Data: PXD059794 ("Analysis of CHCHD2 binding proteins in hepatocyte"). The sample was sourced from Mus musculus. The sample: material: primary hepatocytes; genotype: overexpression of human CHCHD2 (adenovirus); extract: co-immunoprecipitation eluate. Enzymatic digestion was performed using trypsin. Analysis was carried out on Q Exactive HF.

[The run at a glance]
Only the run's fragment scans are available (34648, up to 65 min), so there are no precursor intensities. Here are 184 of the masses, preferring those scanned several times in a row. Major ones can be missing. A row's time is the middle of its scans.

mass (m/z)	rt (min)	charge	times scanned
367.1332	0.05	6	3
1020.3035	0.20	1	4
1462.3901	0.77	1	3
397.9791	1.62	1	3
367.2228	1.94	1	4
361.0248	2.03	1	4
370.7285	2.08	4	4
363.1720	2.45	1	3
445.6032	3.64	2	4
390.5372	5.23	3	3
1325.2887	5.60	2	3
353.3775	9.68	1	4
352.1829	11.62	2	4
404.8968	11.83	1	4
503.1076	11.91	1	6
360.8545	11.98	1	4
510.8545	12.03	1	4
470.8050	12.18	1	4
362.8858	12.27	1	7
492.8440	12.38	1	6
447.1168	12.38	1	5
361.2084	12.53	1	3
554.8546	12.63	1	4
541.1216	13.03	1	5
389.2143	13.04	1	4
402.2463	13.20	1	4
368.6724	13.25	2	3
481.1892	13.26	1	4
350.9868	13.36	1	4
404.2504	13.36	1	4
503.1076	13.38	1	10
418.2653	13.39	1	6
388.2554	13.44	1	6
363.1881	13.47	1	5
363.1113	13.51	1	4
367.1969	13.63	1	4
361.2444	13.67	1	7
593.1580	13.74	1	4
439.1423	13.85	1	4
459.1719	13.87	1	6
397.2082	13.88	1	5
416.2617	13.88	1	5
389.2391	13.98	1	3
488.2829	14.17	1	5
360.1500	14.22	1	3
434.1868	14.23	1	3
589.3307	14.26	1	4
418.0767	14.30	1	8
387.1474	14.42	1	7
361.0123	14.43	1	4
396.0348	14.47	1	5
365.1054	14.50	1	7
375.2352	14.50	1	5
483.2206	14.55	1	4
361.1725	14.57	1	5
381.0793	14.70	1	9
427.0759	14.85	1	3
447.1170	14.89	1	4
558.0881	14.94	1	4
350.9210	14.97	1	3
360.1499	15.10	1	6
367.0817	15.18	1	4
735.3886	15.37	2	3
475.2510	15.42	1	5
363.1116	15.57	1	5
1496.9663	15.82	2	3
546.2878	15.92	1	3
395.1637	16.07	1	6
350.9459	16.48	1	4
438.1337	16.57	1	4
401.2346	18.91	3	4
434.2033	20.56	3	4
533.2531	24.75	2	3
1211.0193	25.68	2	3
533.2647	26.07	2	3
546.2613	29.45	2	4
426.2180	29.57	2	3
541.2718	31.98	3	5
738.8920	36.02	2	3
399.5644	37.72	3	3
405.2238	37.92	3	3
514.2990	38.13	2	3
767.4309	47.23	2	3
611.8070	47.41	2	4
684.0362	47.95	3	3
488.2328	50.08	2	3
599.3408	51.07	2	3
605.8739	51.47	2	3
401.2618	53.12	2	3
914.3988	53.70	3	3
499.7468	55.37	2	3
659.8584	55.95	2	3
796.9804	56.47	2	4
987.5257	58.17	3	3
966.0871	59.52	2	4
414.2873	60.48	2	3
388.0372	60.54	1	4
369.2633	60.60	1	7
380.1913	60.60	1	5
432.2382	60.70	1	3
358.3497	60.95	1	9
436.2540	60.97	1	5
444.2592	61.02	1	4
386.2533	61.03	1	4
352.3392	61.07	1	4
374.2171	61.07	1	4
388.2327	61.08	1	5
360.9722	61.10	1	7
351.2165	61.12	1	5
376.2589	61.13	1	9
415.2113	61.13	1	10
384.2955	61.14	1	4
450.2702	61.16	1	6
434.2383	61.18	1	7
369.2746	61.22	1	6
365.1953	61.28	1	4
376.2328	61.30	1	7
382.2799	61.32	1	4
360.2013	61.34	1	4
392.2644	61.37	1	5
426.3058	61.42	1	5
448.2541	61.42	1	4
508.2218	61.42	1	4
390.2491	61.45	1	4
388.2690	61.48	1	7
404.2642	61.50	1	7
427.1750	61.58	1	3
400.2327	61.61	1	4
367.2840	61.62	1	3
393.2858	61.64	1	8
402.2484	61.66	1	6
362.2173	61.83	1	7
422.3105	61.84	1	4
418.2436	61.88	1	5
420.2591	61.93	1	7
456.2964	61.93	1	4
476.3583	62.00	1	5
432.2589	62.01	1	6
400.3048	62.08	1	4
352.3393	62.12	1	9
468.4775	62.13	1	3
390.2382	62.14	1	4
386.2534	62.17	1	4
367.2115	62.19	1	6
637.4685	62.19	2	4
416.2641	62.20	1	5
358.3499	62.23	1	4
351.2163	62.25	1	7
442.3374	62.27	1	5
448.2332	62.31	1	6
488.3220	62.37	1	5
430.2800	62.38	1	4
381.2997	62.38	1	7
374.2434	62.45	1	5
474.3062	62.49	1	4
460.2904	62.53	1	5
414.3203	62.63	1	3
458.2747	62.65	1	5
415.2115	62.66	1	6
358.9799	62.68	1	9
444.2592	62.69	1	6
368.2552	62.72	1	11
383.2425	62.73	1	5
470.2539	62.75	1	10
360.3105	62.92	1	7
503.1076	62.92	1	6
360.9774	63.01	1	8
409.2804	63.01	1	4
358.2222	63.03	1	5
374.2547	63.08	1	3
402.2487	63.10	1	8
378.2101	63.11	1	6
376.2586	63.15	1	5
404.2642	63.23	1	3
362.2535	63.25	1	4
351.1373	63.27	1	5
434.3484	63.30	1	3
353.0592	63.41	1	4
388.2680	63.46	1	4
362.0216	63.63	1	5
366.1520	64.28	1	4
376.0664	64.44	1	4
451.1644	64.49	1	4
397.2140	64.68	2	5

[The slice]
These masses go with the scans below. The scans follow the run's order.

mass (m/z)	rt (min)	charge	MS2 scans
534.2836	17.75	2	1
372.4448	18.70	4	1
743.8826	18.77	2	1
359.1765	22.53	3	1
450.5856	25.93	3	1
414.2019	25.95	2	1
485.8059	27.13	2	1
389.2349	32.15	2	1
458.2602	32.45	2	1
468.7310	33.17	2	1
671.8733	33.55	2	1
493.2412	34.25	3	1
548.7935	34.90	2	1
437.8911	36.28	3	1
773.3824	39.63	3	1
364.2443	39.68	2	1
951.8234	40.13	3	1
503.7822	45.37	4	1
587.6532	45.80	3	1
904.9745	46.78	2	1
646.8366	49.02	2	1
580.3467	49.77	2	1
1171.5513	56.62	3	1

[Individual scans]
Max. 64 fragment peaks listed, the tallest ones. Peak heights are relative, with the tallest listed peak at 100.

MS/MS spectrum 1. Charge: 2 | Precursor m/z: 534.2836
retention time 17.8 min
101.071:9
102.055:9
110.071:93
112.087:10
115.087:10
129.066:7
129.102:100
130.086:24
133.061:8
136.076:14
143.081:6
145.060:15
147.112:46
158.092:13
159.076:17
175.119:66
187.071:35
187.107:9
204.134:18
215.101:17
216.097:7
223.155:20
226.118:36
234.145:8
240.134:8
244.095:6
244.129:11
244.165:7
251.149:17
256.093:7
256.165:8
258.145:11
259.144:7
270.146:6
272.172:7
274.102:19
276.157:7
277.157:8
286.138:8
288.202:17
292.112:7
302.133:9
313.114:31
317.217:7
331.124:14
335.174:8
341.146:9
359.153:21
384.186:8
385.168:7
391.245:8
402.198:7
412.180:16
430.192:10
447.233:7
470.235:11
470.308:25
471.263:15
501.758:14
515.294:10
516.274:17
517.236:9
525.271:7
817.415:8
Ion assignments:
- y1 +K, 147.112
- y6, 817.415
- b2 +HL, 251.149
- y1-H2O, 129.102
- y1-NH3, 130.086
- y2-NH3, 277.157
- a2, 223.155
- precursor-H2O++, 525.271
- immonium E, 102.055
- immonium H, 110.071
First choice: HLKEEHFK (0.85)

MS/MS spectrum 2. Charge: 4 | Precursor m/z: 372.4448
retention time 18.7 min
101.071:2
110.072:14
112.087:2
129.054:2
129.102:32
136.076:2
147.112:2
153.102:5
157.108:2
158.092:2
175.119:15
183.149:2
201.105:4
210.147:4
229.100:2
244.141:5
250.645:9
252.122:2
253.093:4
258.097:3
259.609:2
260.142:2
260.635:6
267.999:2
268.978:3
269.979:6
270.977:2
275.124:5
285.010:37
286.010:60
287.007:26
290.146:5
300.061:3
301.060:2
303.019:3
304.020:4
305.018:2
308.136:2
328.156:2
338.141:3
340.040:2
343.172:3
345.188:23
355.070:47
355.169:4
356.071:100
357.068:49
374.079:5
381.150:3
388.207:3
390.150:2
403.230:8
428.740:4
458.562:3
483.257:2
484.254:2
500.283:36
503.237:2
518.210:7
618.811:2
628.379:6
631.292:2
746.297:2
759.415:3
Ion assignments:
- y1 +R, 175.119
- y2 +D, 290.146
- y3 +L, 403.230
- y4 +P, 500.283
- y4++, 250.645
- y5 +K, 628.379
- y6 +M, 759.415
- y7++ +P, 428.740
- y10++ +HDQ, 618.811
- y11+++ +H, 458.562
- b3 +IHH, 388.207
- b4 +D, 503.237
- b4++, 252.122
- b5 +Q, 631.292
- y1-H2O, 157.108
- y1-NH3, 158.092
- y4-NH3, 483.257
- y8-NH3++, 484.254
- immonium Q, 101.071
- immonium H, 110.072
- immonium R-NH3, 112.087
First choice: IHHDQPMKPLDR (0.99)

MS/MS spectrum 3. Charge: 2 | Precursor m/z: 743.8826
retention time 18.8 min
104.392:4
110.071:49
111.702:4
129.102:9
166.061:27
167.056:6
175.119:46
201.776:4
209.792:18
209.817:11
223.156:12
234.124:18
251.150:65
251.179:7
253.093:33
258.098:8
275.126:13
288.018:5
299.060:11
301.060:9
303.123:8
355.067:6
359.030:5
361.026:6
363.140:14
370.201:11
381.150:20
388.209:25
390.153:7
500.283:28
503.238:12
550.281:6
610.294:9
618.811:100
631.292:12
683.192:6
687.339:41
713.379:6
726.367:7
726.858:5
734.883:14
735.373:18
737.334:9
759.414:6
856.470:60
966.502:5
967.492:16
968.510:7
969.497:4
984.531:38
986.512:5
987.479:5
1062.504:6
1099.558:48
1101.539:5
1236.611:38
The same neutral mass as scan 2, at another charge and at about the same time. The peaks in common include that scan's b3, b4, b5, y1, y4, y6 and y10++.
Ion assignments:
- y1 +R, 175.119
- y4 +PLD, 500.283
- y6 +MK, 759.414
- y7 +P, 856.470
- y8 +Q, 984.531
- y9 +D, 1099.558
- y9++, 550.281
- y10 +H, 1236.611
- y10++, 618.811
- y11++ +H, 687.339
- b2 +IH, 251.150
- b3 +H, 388.209
- b4 +D, 503.238
- b5 +Q, 631.292
- b8 +PMK, 987.479
- y10-NH3++, 610.294
- b3-H2O, 370.201
- a2, 223.156
- precursor-H2O++, 734.883
- precursor-NH3++, 735.373
- int(HD), 253.093
- int(HH), 275.126
- int(HDQ), 381.150
- int(HHD), 390.153
- immonium H, 110.071
First choice: IHHDQPMKPLDR (0.99)

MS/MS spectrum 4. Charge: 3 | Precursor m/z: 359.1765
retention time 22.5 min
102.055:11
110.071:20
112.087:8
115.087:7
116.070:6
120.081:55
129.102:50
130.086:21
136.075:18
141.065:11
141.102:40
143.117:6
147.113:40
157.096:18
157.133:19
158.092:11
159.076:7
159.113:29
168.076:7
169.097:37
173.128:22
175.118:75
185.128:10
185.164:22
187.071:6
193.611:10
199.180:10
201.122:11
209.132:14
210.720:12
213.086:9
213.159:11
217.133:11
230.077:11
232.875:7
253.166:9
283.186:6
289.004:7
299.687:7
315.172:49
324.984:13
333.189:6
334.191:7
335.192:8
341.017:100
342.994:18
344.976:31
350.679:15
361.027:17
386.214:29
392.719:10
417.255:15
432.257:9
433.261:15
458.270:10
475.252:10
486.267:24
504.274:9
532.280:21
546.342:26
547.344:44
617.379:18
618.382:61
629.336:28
Ion assignments:
- y1 +R, 175.118
- y3 +NK, 417.255
- y3++, 209.132
- y4 +D, 532.280
- y5 +P, 629.336
- y5++, 315.172
- y1-NH3, 158.092
- a2, 157.096
- immonium R-NH3, 112.087
- immonium F, 120.081
First choice: SPFDPDNKR (0.98)

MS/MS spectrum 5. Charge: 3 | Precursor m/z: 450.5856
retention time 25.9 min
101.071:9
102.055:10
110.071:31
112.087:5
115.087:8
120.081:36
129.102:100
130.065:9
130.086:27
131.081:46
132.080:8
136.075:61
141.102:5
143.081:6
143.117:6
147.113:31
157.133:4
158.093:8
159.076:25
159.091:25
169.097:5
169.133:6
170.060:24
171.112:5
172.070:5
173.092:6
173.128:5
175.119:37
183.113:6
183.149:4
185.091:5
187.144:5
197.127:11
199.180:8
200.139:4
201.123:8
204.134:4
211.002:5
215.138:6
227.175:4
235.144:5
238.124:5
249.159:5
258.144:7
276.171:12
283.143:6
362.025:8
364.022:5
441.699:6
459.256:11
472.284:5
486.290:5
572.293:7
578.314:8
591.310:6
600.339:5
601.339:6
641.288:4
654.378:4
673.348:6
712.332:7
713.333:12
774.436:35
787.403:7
Ion assignments:
- y1 +K, 147.113
- y6, 578.314
- y8 +PV, 774.436
- b2 +SA, 159.076
- y1-H2O, 129.102
- y1-NH3, 130.086
- b4-H2O, 283.143
- a2, 131.081
- immonium F, 120.081
First choice: SAAAFKPVGSTSVK (0.90)

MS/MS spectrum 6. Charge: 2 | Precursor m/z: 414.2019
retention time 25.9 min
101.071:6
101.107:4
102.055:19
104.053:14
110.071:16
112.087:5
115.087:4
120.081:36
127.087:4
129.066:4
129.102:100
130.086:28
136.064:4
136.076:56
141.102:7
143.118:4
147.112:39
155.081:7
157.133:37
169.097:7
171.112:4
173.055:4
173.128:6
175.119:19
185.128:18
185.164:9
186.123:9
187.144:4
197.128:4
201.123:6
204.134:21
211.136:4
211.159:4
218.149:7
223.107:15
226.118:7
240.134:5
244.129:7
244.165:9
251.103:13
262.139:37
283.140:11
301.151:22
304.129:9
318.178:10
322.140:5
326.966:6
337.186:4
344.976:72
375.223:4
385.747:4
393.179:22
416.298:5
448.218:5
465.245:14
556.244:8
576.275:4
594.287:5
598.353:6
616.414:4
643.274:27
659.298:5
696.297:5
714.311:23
Ion assignments:
- y1 +K, 147.112
- y2 +D, 262.139
- y3 +M, 393.179
- y4 +Y, 556.244
- y5 +S, 643.274
- y5++, 322.140
- y6 +A, 714.311
- b2 +LA, 185.128
- y1-H2O, 129.102
- y1-NH3, 130.086
- y2-H2O, 244.129
- y6-H2O, 696.297
- a2, 157.133
- a3, 244.165
- immonium K, 101.107
- immonium M, 104.053
- immonium Y, 136.076
First choice: LASYMDK (0.99)

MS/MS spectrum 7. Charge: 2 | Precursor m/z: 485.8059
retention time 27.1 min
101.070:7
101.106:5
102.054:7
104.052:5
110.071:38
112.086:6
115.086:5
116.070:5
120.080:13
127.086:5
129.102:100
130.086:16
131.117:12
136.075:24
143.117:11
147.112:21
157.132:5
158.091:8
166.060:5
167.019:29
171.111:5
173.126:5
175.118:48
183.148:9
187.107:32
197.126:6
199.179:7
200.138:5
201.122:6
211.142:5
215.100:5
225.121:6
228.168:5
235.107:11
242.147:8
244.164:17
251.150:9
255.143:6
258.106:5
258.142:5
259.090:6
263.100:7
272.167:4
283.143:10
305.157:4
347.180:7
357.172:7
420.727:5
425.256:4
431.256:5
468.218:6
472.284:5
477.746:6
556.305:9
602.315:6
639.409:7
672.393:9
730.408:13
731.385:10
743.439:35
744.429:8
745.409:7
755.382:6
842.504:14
Ion assignments: none made
First choice: unknown

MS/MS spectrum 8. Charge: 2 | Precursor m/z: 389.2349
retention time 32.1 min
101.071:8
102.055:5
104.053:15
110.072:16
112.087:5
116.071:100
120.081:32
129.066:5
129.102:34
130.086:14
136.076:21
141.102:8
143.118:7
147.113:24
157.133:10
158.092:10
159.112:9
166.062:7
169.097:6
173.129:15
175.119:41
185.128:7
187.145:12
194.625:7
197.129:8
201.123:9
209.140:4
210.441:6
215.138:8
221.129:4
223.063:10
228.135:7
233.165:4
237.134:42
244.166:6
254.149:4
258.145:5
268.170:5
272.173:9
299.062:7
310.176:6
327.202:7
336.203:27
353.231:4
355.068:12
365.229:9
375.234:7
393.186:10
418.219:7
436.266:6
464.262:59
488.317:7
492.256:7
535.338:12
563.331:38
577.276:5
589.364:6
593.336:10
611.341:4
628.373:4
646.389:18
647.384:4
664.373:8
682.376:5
Ion assignments:
- y1 +P, 116.071
- y2 +V, 215.138
- b2 +VH, 237.134
- b3 +V, 336.203
- b4 +Q, 464.262
- b5 +V, 563.331
- y2-H2O, 197.129
- a2, 209.140
- a4, 436.266
- a5, 535.338
- int(VQV), 327.202
- immonium Q, 101.071
- immonium H, 110.072
First choice: VHVQVVP (0.98)

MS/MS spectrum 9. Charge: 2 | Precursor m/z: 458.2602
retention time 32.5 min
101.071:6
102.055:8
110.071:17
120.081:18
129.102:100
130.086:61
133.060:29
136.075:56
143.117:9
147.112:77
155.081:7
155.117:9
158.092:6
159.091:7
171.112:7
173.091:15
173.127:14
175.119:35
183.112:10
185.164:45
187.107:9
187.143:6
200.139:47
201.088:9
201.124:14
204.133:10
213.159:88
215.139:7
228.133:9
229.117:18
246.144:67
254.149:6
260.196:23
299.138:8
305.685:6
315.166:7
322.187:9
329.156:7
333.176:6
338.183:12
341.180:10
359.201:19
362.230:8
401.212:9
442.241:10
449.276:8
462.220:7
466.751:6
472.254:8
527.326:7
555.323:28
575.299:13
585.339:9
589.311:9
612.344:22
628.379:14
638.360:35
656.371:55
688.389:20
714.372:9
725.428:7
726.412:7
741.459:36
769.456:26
Ion assignments:
- y1 +K, 147.112
- y2 +G, 204.133
- y3 +E, 333.176
- y4 +E, 462.220
- y5 +L, 575.299
- y6 +I, 688.389
- b2 +NI, 228.133
- y1-H2O, 129.102
- y1-NH3, 130.086
- y2-NH3, 187.107
- y3-H2O, 315.166
- a2, 200.139
- immonium E, 102.055
First choice: NIILEEGK (0.95)
Likely interfering peptide: GRDLLTLK [z=2] - y2 260.196, b3 329.156, b4 442.241, b5 555.323, b6 656.371, b7 769.456

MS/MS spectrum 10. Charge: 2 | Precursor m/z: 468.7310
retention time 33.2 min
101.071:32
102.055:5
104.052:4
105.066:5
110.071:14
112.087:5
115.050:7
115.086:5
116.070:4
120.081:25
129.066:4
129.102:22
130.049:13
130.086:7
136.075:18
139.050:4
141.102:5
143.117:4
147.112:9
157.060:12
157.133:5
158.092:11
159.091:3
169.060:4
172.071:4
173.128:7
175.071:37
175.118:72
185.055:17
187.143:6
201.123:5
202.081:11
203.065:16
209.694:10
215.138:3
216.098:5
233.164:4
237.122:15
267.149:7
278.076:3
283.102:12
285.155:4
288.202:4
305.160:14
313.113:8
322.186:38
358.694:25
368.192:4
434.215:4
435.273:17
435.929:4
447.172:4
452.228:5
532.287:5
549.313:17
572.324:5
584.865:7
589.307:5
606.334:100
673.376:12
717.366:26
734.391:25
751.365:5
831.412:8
Ion assignments:
- y1 +R, 175.118
- y2 +F, 322.186
- y3 +L, 435.273
- y4 +N, 549.313
- y5 +G, 606.334
- y6 +Q, 734.391
- b2 +DS, 203.065
- y1-NH3, 158.092
- y2-NH3, 305.160
- y4-NH3, 532.287
- y5-NH3, 589.307
- y6-NH3, 717.366
- b2-H2O, 185.055
- b3-H2O, 313.113
- a2, 175.071
- int(GN), 172.071
- int(SQ), 216.098
- int(GNL), 285.155
- immonium Q, 101.071
- immonium R-NH3, 112.087
- immonium F, 120.081
First choice: DSQGNLFR (0.99)

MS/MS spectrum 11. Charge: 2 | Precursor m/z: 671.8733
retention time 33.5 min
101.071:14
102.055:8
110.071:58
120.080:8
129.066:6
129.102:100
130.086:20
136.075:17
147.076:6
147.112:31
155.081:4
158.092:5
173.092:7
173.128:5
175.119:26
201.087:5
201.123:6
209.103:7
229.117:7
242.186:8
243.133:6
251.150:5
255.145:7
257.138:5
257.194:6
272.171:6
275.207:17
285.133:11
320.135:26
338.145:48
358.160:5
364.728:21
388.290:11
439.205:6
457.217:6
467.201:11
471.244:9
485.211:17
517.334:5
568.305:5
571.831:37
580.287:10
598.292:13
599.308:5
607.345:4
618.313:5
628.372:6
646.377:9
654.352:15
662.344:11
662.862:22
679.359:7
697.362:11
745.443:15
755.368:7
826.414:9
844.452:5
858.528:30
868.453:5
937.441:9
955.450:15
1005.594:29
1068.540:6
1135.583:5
Ion assignments:
- y1 +K, 147.112
- y2 +K, 275.207
- y3 +L, 388.290
- y4 +E, 517.334
- y5 +E, 646.377
- y6 +V, 745.443
- y7 +L, 858.528
- y8 +F, 1005.594
- y9++ +H, 571.831
- y10++ +A, 607.345
- b2 +EA, 201.087
- b3 +H, 338.145
- b4 +F, 485.211
- b5 +L, 598.292
- b6 +V, 697.362
- b7 +E, 826.414
- b8 +E, 955.450
- b9 +L, 1068.540
- y1-H2O, 129.102
- y1-NH3, 130.086
- y2-H2O, 257.194
- b3-H2O, 320.135
- b4-H2O, 467.201
- b5-H2O, 580.287
- b6-H2O, 679.359
- b8-H2O, 937.441
- a1, 102.055
- a2, 173.092
- a4, 457.217
- precursor-H2O++, 662.862
- int(VE-CO), 201.123
- int(AH), 209.103
- int(VE), 229.117
- int(LK), 242.186
- int(EL), 243.133
- int(HF-CO), 257.138
- int(HF), 285.133
- int(VEE), 358.160
- int(LVEE), 471.244
- immonium H, 110.071
- immonium F, 120.080
First choice: EAHFLVEELKK (0.99)

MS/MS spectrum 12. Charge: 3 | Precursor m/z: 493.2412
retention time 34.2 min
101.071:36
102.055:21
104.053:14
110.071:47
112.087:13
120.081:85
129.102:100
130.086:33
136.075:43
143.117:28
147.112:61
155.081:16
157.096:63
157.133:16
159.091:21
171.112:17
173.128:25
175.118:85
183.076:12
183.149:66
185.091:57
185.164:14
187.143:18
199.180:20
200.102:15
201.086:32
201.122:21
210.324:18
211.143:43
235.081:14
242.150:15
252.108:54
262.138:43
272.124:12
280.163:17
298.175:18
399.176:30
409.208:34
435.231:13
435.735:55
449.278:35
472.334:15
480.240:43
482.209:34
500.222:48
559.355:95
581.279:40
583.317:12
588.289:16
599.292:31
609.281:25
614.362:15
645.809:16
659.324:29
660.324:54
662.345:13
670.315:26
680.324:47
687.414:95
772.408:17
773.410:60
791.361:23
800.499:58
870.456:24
Ion assignments:
- y1 +K, 147.112
- y2 +D, 262.138
- y3 +F, 409.208
- y4 +A, 480.240
- y5 +E, 609.281
- y6 +A, 680.324
- b2 +NH, 252.108
- b3 +F, 399.176
- b4 +T, 500.222
- b5 +V, 599.292
- y1-H2O, 129.102
- y1-NH3, 130.086
- y7-NH3, 791.361
- b2-NH3, 235.081
- b4-H2O, 482.209
- b5-H2O, 581.279
- int(AEA), 272.124
- immonium Q, 101.071
- immonium E, 102.055
- immonium H, 110.071
- immonium F, 120.081
First choice: NHFTVAQAEAFDK (0.99)

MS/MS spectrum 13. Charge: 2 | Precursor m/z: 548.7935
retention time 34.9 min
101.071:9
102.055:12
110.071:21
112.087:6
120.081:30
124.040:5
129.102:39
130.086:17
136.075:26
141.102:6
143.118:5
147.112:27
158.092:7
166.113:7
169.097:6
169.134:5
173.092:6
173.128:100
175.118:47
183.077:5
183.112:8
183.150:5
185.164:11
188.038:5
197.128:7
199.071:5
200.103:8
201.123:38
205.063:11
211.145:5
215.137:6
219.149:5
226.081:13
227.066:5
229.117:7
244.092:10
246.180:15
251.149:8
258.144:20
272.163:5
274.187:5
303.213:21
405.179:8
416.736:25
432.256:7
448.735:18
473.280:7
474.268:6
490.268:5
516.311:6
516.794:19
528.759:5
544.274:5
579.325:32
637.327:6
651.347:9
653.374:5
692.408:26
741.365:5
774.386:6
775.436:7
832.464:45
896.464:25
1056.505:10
Ion assignments:
- y1 +R, 175.118
- y2 +K, 303.213
- y3 +E, 432.256
- y4 +F, 579.325
- y5 +I, 692.408
- y7 +GM(ox), 896.464
- y7++, 448.735
- b2 +SL, 201.123
- b3 +G, 258.144
- b4 +M(ox), 405.179
- y1-NH3, 158.092
- y7-CH4SO, 832.464
- y7-CH4SO++, 416.736
- b2-H2O, 183.112
- a2, 173.128
- precursor-CH4SO++, 516.794
- int(GM(ox)), 205.063
- immonium E, 102.055
- immonium R-NH3, 112.087
- immonium F, 120.081
First choice: SLGM(ox)IFEKR (0.99)

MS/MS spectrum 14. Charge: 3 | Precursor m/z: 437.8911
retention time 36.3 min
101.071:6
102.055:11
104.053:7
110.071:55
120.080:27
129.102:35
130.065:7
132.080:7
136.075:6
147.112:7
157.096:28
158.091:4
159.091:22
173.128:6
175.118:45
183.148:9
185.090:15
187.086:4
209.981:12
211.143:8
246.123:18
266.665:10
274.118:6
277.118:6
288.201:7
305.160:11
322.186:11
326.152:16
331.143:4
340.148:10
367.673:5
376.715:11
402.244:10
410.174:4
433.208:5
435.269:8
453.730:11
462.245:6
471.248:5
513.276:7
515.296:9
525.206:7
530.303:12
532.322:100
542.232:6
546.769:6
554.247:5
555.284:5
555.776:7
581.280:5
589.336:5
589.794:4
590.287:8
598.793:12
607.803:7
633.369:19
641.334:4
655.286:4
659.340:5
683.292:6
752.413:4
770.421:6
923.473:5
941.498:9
Ion assignments: none made
First choice: no peptide assigned

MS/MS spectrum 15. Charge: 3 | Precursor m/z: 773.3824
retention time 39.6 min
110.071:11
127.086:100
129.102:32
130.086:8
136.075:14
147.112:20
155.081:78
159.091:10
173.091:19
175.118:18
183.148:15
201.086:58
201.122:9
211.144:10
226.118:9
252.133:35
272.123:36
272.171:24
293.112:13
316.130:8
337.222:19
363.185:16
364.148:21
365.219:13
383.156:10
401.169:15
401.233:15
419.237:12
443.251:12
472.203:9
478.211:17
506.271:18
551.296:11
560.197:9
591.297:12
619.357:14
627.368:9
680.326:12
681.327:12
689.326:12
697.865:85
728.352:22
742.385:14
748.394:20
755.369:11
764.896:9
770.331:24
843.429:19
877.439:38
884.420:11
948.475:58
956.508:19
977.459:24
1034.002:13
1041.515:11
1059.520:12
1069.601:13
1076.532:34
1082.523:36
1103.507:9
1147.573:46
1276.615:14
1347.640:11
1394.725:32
Ion assignments:
- y1 +K, 147.112
- y3 +SE, 363.185
- y4 +D, 478.211
- y5 +I, 591.297
- y6 +H, 728.352
- y9 +DVV, 1041.515
- y13, 1394.725
- y13++, 697.865
- y16++ +EED, 884.420
- y17++ +W, 977.459
- y18++ +L, 1034.002
- y19++ +P, 1082.523
- b2 +GP, 155.081
- b3 +P, 252.133
- b4 +L, 365.219
- b5 +W, 551.296
- y1-H2O, 129.102
- y1-NH3, 130.086
- y3-H2O++, 173.091
- a2, 127.086
- a4, 337.222
- int(PL-CO), 183.148
- int(PL), 211.144
- int(PGA), 226.118
- int(WE), 316.130
- int(WEED), 560.197
- int(PLWEED), 770.331
- immonium H, 110.071
- immonium W, 159.091
First choice: GPPLWEEDPGAKDVVHIDSEK (0.99)
Likely interfering peptide: AEAEAQAEELSFPR [z=2] - y1 175.118, b2 201.086, b3 272.123, y2 272.171, y3 419.237, b5 472.203, y4 506.271, y5 619.357, y6 748.394, y7 877.439, y8 948.475, y9 1076.532, y10 1147.573, y11 1276.615, y12 1347.640

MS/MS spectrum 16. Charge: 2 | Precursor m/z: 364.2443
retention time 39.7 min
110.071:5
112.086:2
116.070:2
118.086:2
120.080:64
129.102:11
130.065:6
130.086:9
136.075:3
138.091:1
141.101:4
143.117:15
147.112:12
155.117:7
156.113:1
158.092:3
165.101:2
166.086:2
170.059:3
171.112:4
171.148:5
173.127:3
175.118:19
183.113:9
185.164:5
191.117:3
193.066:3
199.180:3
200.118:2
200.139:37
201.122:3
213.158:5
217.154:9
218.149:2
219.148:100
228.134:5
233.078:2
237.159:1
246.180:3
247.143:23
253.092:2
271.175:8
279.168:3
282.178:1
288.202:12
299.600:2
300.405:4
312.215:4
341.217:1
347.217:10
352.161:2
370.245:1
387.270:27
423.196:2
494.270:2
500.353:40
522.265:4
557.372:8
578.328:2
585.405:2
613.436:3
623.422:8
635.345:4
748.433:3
Ion assignments:
- y1 +R, 175.118
- y2 +L, 288.202
- y3 +V, 387.270
- y4 +I, 500.353
- y5 +G, 557.372
- b2 +GL, 171.112
- b3 +G, 228.134
- b4 +I, 341.217
- y1-NH3, 158.092
- y2-NH3, 271.175
- y3-NH3, 370.245
- a2, 143.117
- a3, 200.139
- immonium R-NH3, 112.086
First choice: GLGIVLR (0.30); alternatively GLGLVIR (0.30); alternatively GLGLVLR (0.30)
The sequence fits with Ile and with Leu.

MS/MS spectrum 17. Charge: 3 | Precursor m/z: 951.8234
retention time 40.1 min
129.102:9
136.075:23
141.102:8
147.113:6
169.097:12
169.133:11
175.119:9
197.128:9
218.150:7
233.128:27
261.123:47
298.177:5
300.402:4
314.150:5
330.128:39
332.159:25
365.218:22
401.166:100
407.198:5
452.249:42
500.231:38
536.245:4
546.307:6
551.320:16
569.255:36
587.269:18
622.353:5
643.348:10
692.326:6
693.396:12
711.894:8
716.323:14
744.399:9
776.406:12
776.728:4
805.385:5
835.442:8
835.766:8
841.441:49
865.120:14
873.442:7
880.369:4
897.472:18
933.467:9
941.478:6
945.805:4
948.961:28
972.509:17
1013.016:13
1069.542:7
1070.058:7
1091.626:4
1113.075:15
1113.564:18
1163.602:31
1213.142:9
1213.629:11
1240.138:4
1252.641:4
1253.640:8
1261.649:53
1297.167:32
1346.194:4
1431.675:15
Ion assignments:
- y1 +R, 175.119
- y5, 546.307
- y6 +P, 643.348
- y7 +T, 744.399
- y8 +E, 873.442
- y9 +V, 972.509
- y13, 1431.675
- y17++, 948.961
- y18++ +K, 1013.016
- y19++ +L, 1069.542
- y20++ +S, 1113.075
- y21++ +T, 1163.602
- y22++ +V, 1213.142
- y23++ +P, 1261.649
- y23+++, 841.441
- y24++ +A, 1297.167
- y24+++, 865.120
- y25+++ +P, 897.472
- b2 +YP, 261.123
- b3 +A, 332.159
- b13++, 711.894
- b17++, 941.478
- y23-H2O++, 1252.641
- b3-H2O, 314.150
- a2, 233.128
- precursor-H2O+++, 945.805
- int(PA-CO), 141.102
- int(PA), 169.097
- int(PV-CO), 169.133
- int(PV), 197.128
- int(PVT), 298.177
- int(PAPV), 365.218
- immonium Y, 136.075
First choice: YPAPVTSLKPRPDGTWDVETPQGSVR (0.99)

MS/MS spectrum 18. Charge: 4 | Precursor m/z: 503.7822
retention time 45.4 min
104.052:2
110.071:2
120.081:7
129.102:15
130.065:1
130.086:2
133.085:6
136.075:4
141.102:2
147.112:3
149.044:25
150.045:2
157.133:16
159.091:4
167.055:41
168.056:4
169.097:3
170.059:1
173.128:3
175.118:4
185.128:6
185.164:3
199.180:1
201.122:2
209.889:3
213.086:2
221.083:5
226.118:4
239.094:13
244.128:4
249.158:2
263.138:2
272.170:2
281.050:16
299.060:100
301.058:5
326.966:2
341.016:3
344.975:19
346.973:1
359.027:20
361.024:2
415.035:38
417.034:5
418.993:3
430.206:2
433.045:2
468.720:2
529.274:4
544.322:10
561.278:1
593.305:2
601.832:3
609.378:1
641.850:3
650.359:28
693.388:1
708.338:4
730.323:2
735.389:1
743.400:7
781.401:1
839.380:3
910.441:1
Ion assignments:
- y1 +R, 175.118
- y2 +P, 272.170
- y9++, 544.322
- y10++ +D, 601.832
- y11++ +P, 650.359
- b2 +AL, 185.128
- y5-NH3, 609.378
- y11-NH3++, 641.850
- a2, 157.133
- immonium F, 120.081
- immonium W, 159.091
First choice: ALVDKWPDFNTVVVRPR (0.90)

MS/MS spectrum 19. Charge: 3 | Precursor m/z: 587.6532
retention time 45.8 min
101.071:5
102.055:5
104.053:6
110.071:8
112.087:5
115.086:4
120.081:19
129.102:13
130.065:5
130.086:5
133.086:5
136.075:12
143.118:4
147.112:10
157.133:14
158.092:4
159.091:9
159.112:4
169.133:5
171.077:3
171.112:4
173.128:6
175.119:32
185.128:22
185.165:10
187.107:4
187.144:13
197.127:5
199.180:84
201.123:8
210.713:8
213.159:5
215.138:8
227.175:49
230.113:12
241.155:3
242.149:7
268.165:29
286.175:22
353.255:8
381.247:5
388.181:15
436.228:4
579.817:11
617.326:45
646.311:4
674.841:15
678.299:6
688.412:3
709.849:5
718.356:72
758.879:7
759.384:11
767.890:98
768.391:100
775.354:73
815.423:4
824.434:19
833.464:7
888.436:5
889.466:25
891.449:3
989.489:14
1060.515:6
Ion assignments:
- y1 +R, 175.119
- y3 +NF, 436.228
- y7, 889.466
- y10++ +TSR, 617.326
- y11++ +D, 674.841
- y12++ +S, 718.356
- y13++ +V, 767.890
- y14++ +L, 824.434
- b2 +LL, 227.175
- y1-NH3, 158.092
- y12-NH3++, 709.849
- y13-H2O++, 758.879
- y13-NH3++, 759.384
- y14-H2O++, 815.423
- a2, 199.180
- int(VS-CO), 159.112
- int(LV-CO), 185.165
- int(VS), 187.107
- int(LV), 213.159
- immonium R-NH3, 112.087
- immonium F, 120.081
- immonium W, 159.091
- y13++ M+1, 768.391
First choice: LLVSDTSRPGWINFR (0.99)
Likely interfering peptide: IATLPGMWER [z=2] - b2 185.128, b3 286.175, y5 678.299, y6 775.354, y7 888.436, y8 989.489, y9 1060.515

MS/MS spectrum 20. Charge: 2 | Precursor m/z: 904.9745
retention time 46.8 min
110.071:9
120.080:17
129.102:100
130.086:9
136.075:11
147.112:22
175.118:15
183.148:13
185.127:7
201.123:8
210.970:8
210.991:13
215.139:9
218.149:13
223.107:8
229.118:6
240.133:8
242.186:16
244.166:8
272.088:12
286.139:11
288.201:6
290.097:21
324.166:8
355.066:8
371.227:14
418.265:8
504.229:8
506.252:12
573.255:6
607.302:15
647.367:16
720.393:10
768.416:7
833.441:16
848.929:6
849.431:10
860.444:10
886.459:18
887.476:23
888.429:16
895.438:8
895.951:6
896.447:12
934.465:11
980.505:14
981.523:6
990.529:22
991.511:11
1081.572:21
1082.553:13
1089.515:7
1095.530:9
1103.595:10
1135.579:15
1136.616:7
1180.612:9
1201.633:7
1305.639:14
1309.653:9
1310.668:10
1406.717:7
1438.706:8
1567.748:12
Ion assignments:
- y1 +K, 147.112
- y2 +A, 218.149
- y4 +SL, 418.265
- y6 +TQ, 647.367
- y7 +W, 833.441
- y8 +F, 980.505
- y9 +T, 1081.572
- y10 +V, 1180.612
- y11 +E, 1309.653
- y12 +E, 1438.706
- y13 +E, 1567.748
- b2 +LK, 242.186
- b3 +E, 371.227
- y1-H2O, 129.102
- y1-NH3, 130.086
- y2-NH3, 201.123
- precursor-H2O++, 895.951
- precursor-NH3++, 896.447
- immonium F, 120.080
First choice: LKEEEVTFWTQSLAK (0.99)

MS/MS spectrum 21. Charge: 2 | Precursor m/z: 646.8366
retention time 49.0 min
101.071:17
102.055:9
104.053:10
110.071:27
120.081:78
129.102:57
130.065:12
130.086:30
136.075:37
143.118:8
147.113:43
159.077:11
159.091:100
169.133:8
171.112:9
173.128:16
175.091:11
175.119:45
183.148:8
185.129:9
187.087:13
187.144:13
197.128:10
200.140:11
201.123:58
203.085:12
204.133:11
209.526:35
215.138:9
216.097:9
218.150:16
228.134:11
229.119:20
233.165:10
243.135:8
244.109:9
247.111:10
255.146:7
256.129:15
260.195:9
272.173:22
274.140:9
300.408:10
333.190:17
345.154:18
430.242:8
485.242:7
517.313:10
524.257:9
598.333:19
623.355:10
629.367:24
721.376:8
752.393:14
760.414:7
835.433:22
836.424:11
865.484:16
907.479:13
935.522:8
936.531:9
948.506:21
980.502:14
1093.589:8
Ion assignments:
- y1 +K, 147.113
- y2 +W, 333.190
- y6, 721.376
- y7 +N, 835.433
- y8 +I, 948.506
- b2 +TG, 159.077
- b3 +W, 345.154
- y1-H2O, 129.102
- y1-NH3, 130.086
- immonium W, 159.091
First choice: TGWINTSSIWK (0.85)

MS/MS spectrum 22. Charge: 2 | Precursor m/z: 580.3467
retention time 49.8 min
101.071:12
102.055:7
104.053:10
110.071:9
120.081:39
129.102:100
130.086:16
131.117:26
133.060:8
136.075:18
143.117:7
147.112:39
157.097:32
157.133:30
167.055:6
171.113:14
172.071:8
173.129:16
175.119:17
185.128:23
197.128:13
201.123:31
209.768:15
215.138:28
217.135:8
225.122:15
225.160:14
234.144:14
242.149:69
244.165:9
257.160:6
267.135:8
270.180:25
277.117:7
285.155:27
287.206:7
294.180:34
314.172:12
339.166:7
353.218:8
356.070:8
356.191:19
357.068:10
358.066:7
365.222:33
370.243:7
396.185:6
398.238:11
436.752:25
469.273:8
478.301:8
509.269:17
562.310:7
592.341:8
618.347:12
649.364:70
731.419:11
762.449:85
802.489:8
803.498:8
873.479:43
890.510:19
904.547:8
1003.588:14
Ion assignments:
- y1 +K, 147.112
- y2 +F, 294.180
- y4 +IA, 478.301
- y5 +N, 592.341
- y6 +G, 649.364
- y7 +L, 762.449
- y8 +Q, 890.510
- y9 +L, 1003.588
- b2 +GV, 157.097
- b3 +L, 270.180
- b4 +Q, 398.238
- y1-NH3, 130.086
- y8-NH3, 873.479
- a2, 129.102
- a4, 370.243
- int(LG-CO), 143.117
- int(IA-CO), 157.133
- int(LG), 171.113
- int(GN), 172.071
- int(IA), 185.128
- int(LQ), 242.149
- int(LGN), 285.155
- int(GNIA), 356.191
- immonium Q, 101.071
- immonium F, 120.081
First choice: GVLQLGNIAFK (0.99)

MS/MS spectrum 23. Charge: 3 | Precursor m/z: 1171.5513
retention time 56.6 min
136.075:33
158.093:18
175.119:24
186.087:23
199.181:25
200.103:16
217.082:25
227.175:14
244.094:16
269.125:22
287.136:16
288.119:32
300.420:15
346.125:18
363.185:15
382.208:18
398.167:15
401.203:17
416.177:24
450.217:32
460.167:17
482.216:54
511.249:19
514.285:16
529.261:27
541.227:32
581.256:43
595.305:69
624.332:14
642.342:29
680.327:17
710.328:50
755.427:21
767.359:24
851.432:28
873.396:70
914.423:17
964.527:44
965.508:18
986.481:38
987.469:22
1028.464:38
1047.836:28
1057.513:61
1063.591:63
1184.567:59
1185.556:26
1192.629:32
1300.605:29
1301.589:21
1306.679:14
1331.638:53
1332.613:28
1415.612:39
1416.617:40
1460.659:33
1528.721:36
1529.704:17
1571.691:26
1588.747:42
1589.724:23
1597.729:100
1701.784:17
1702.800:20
Ion assignments: none made
First choice: none found

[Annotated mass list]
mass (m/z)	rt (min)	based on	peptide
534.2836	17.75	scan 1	HLKEEHFK
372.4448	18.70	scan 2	IHHDQPMKPLDR
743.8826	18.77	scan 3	IHHDQPMKPLDR
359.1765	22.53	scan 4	SPFDPDNKR
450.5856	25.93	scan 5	SAAAFKPVGSTSVK
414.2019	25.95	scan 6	LASYMDK
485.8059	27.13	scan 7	unknown
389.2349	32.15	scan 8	VHVQVVP
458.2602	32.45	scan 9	NIILEEGK
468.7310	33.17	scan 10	DSQGNLFR
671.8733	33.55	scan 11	EAHFLVEELKK
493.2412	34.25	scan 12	NHFTVAQAEAFDK
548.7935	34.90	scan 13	SLGM(ox)IFEKR
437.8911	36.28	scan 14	unknown
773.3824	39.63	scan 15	GPPLWEEDPGAKDVVHIDSEK
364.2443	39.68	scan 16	GLGIVLR (I or L uncertain)
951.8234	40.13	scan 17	YPAPVTSLKPRPDGTWDVETPQGSVR
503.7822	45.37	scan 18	ALVDKWPDFNTVVVRPR
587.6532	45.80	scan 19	LLVSDTSRPGWINFR
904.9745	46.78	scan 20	LKEEEVTFWTQSLAK
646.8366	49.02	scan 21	TGWINTSSIWK
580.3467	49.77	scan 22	GVLQLGNIAFK
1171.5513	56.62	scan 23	unknown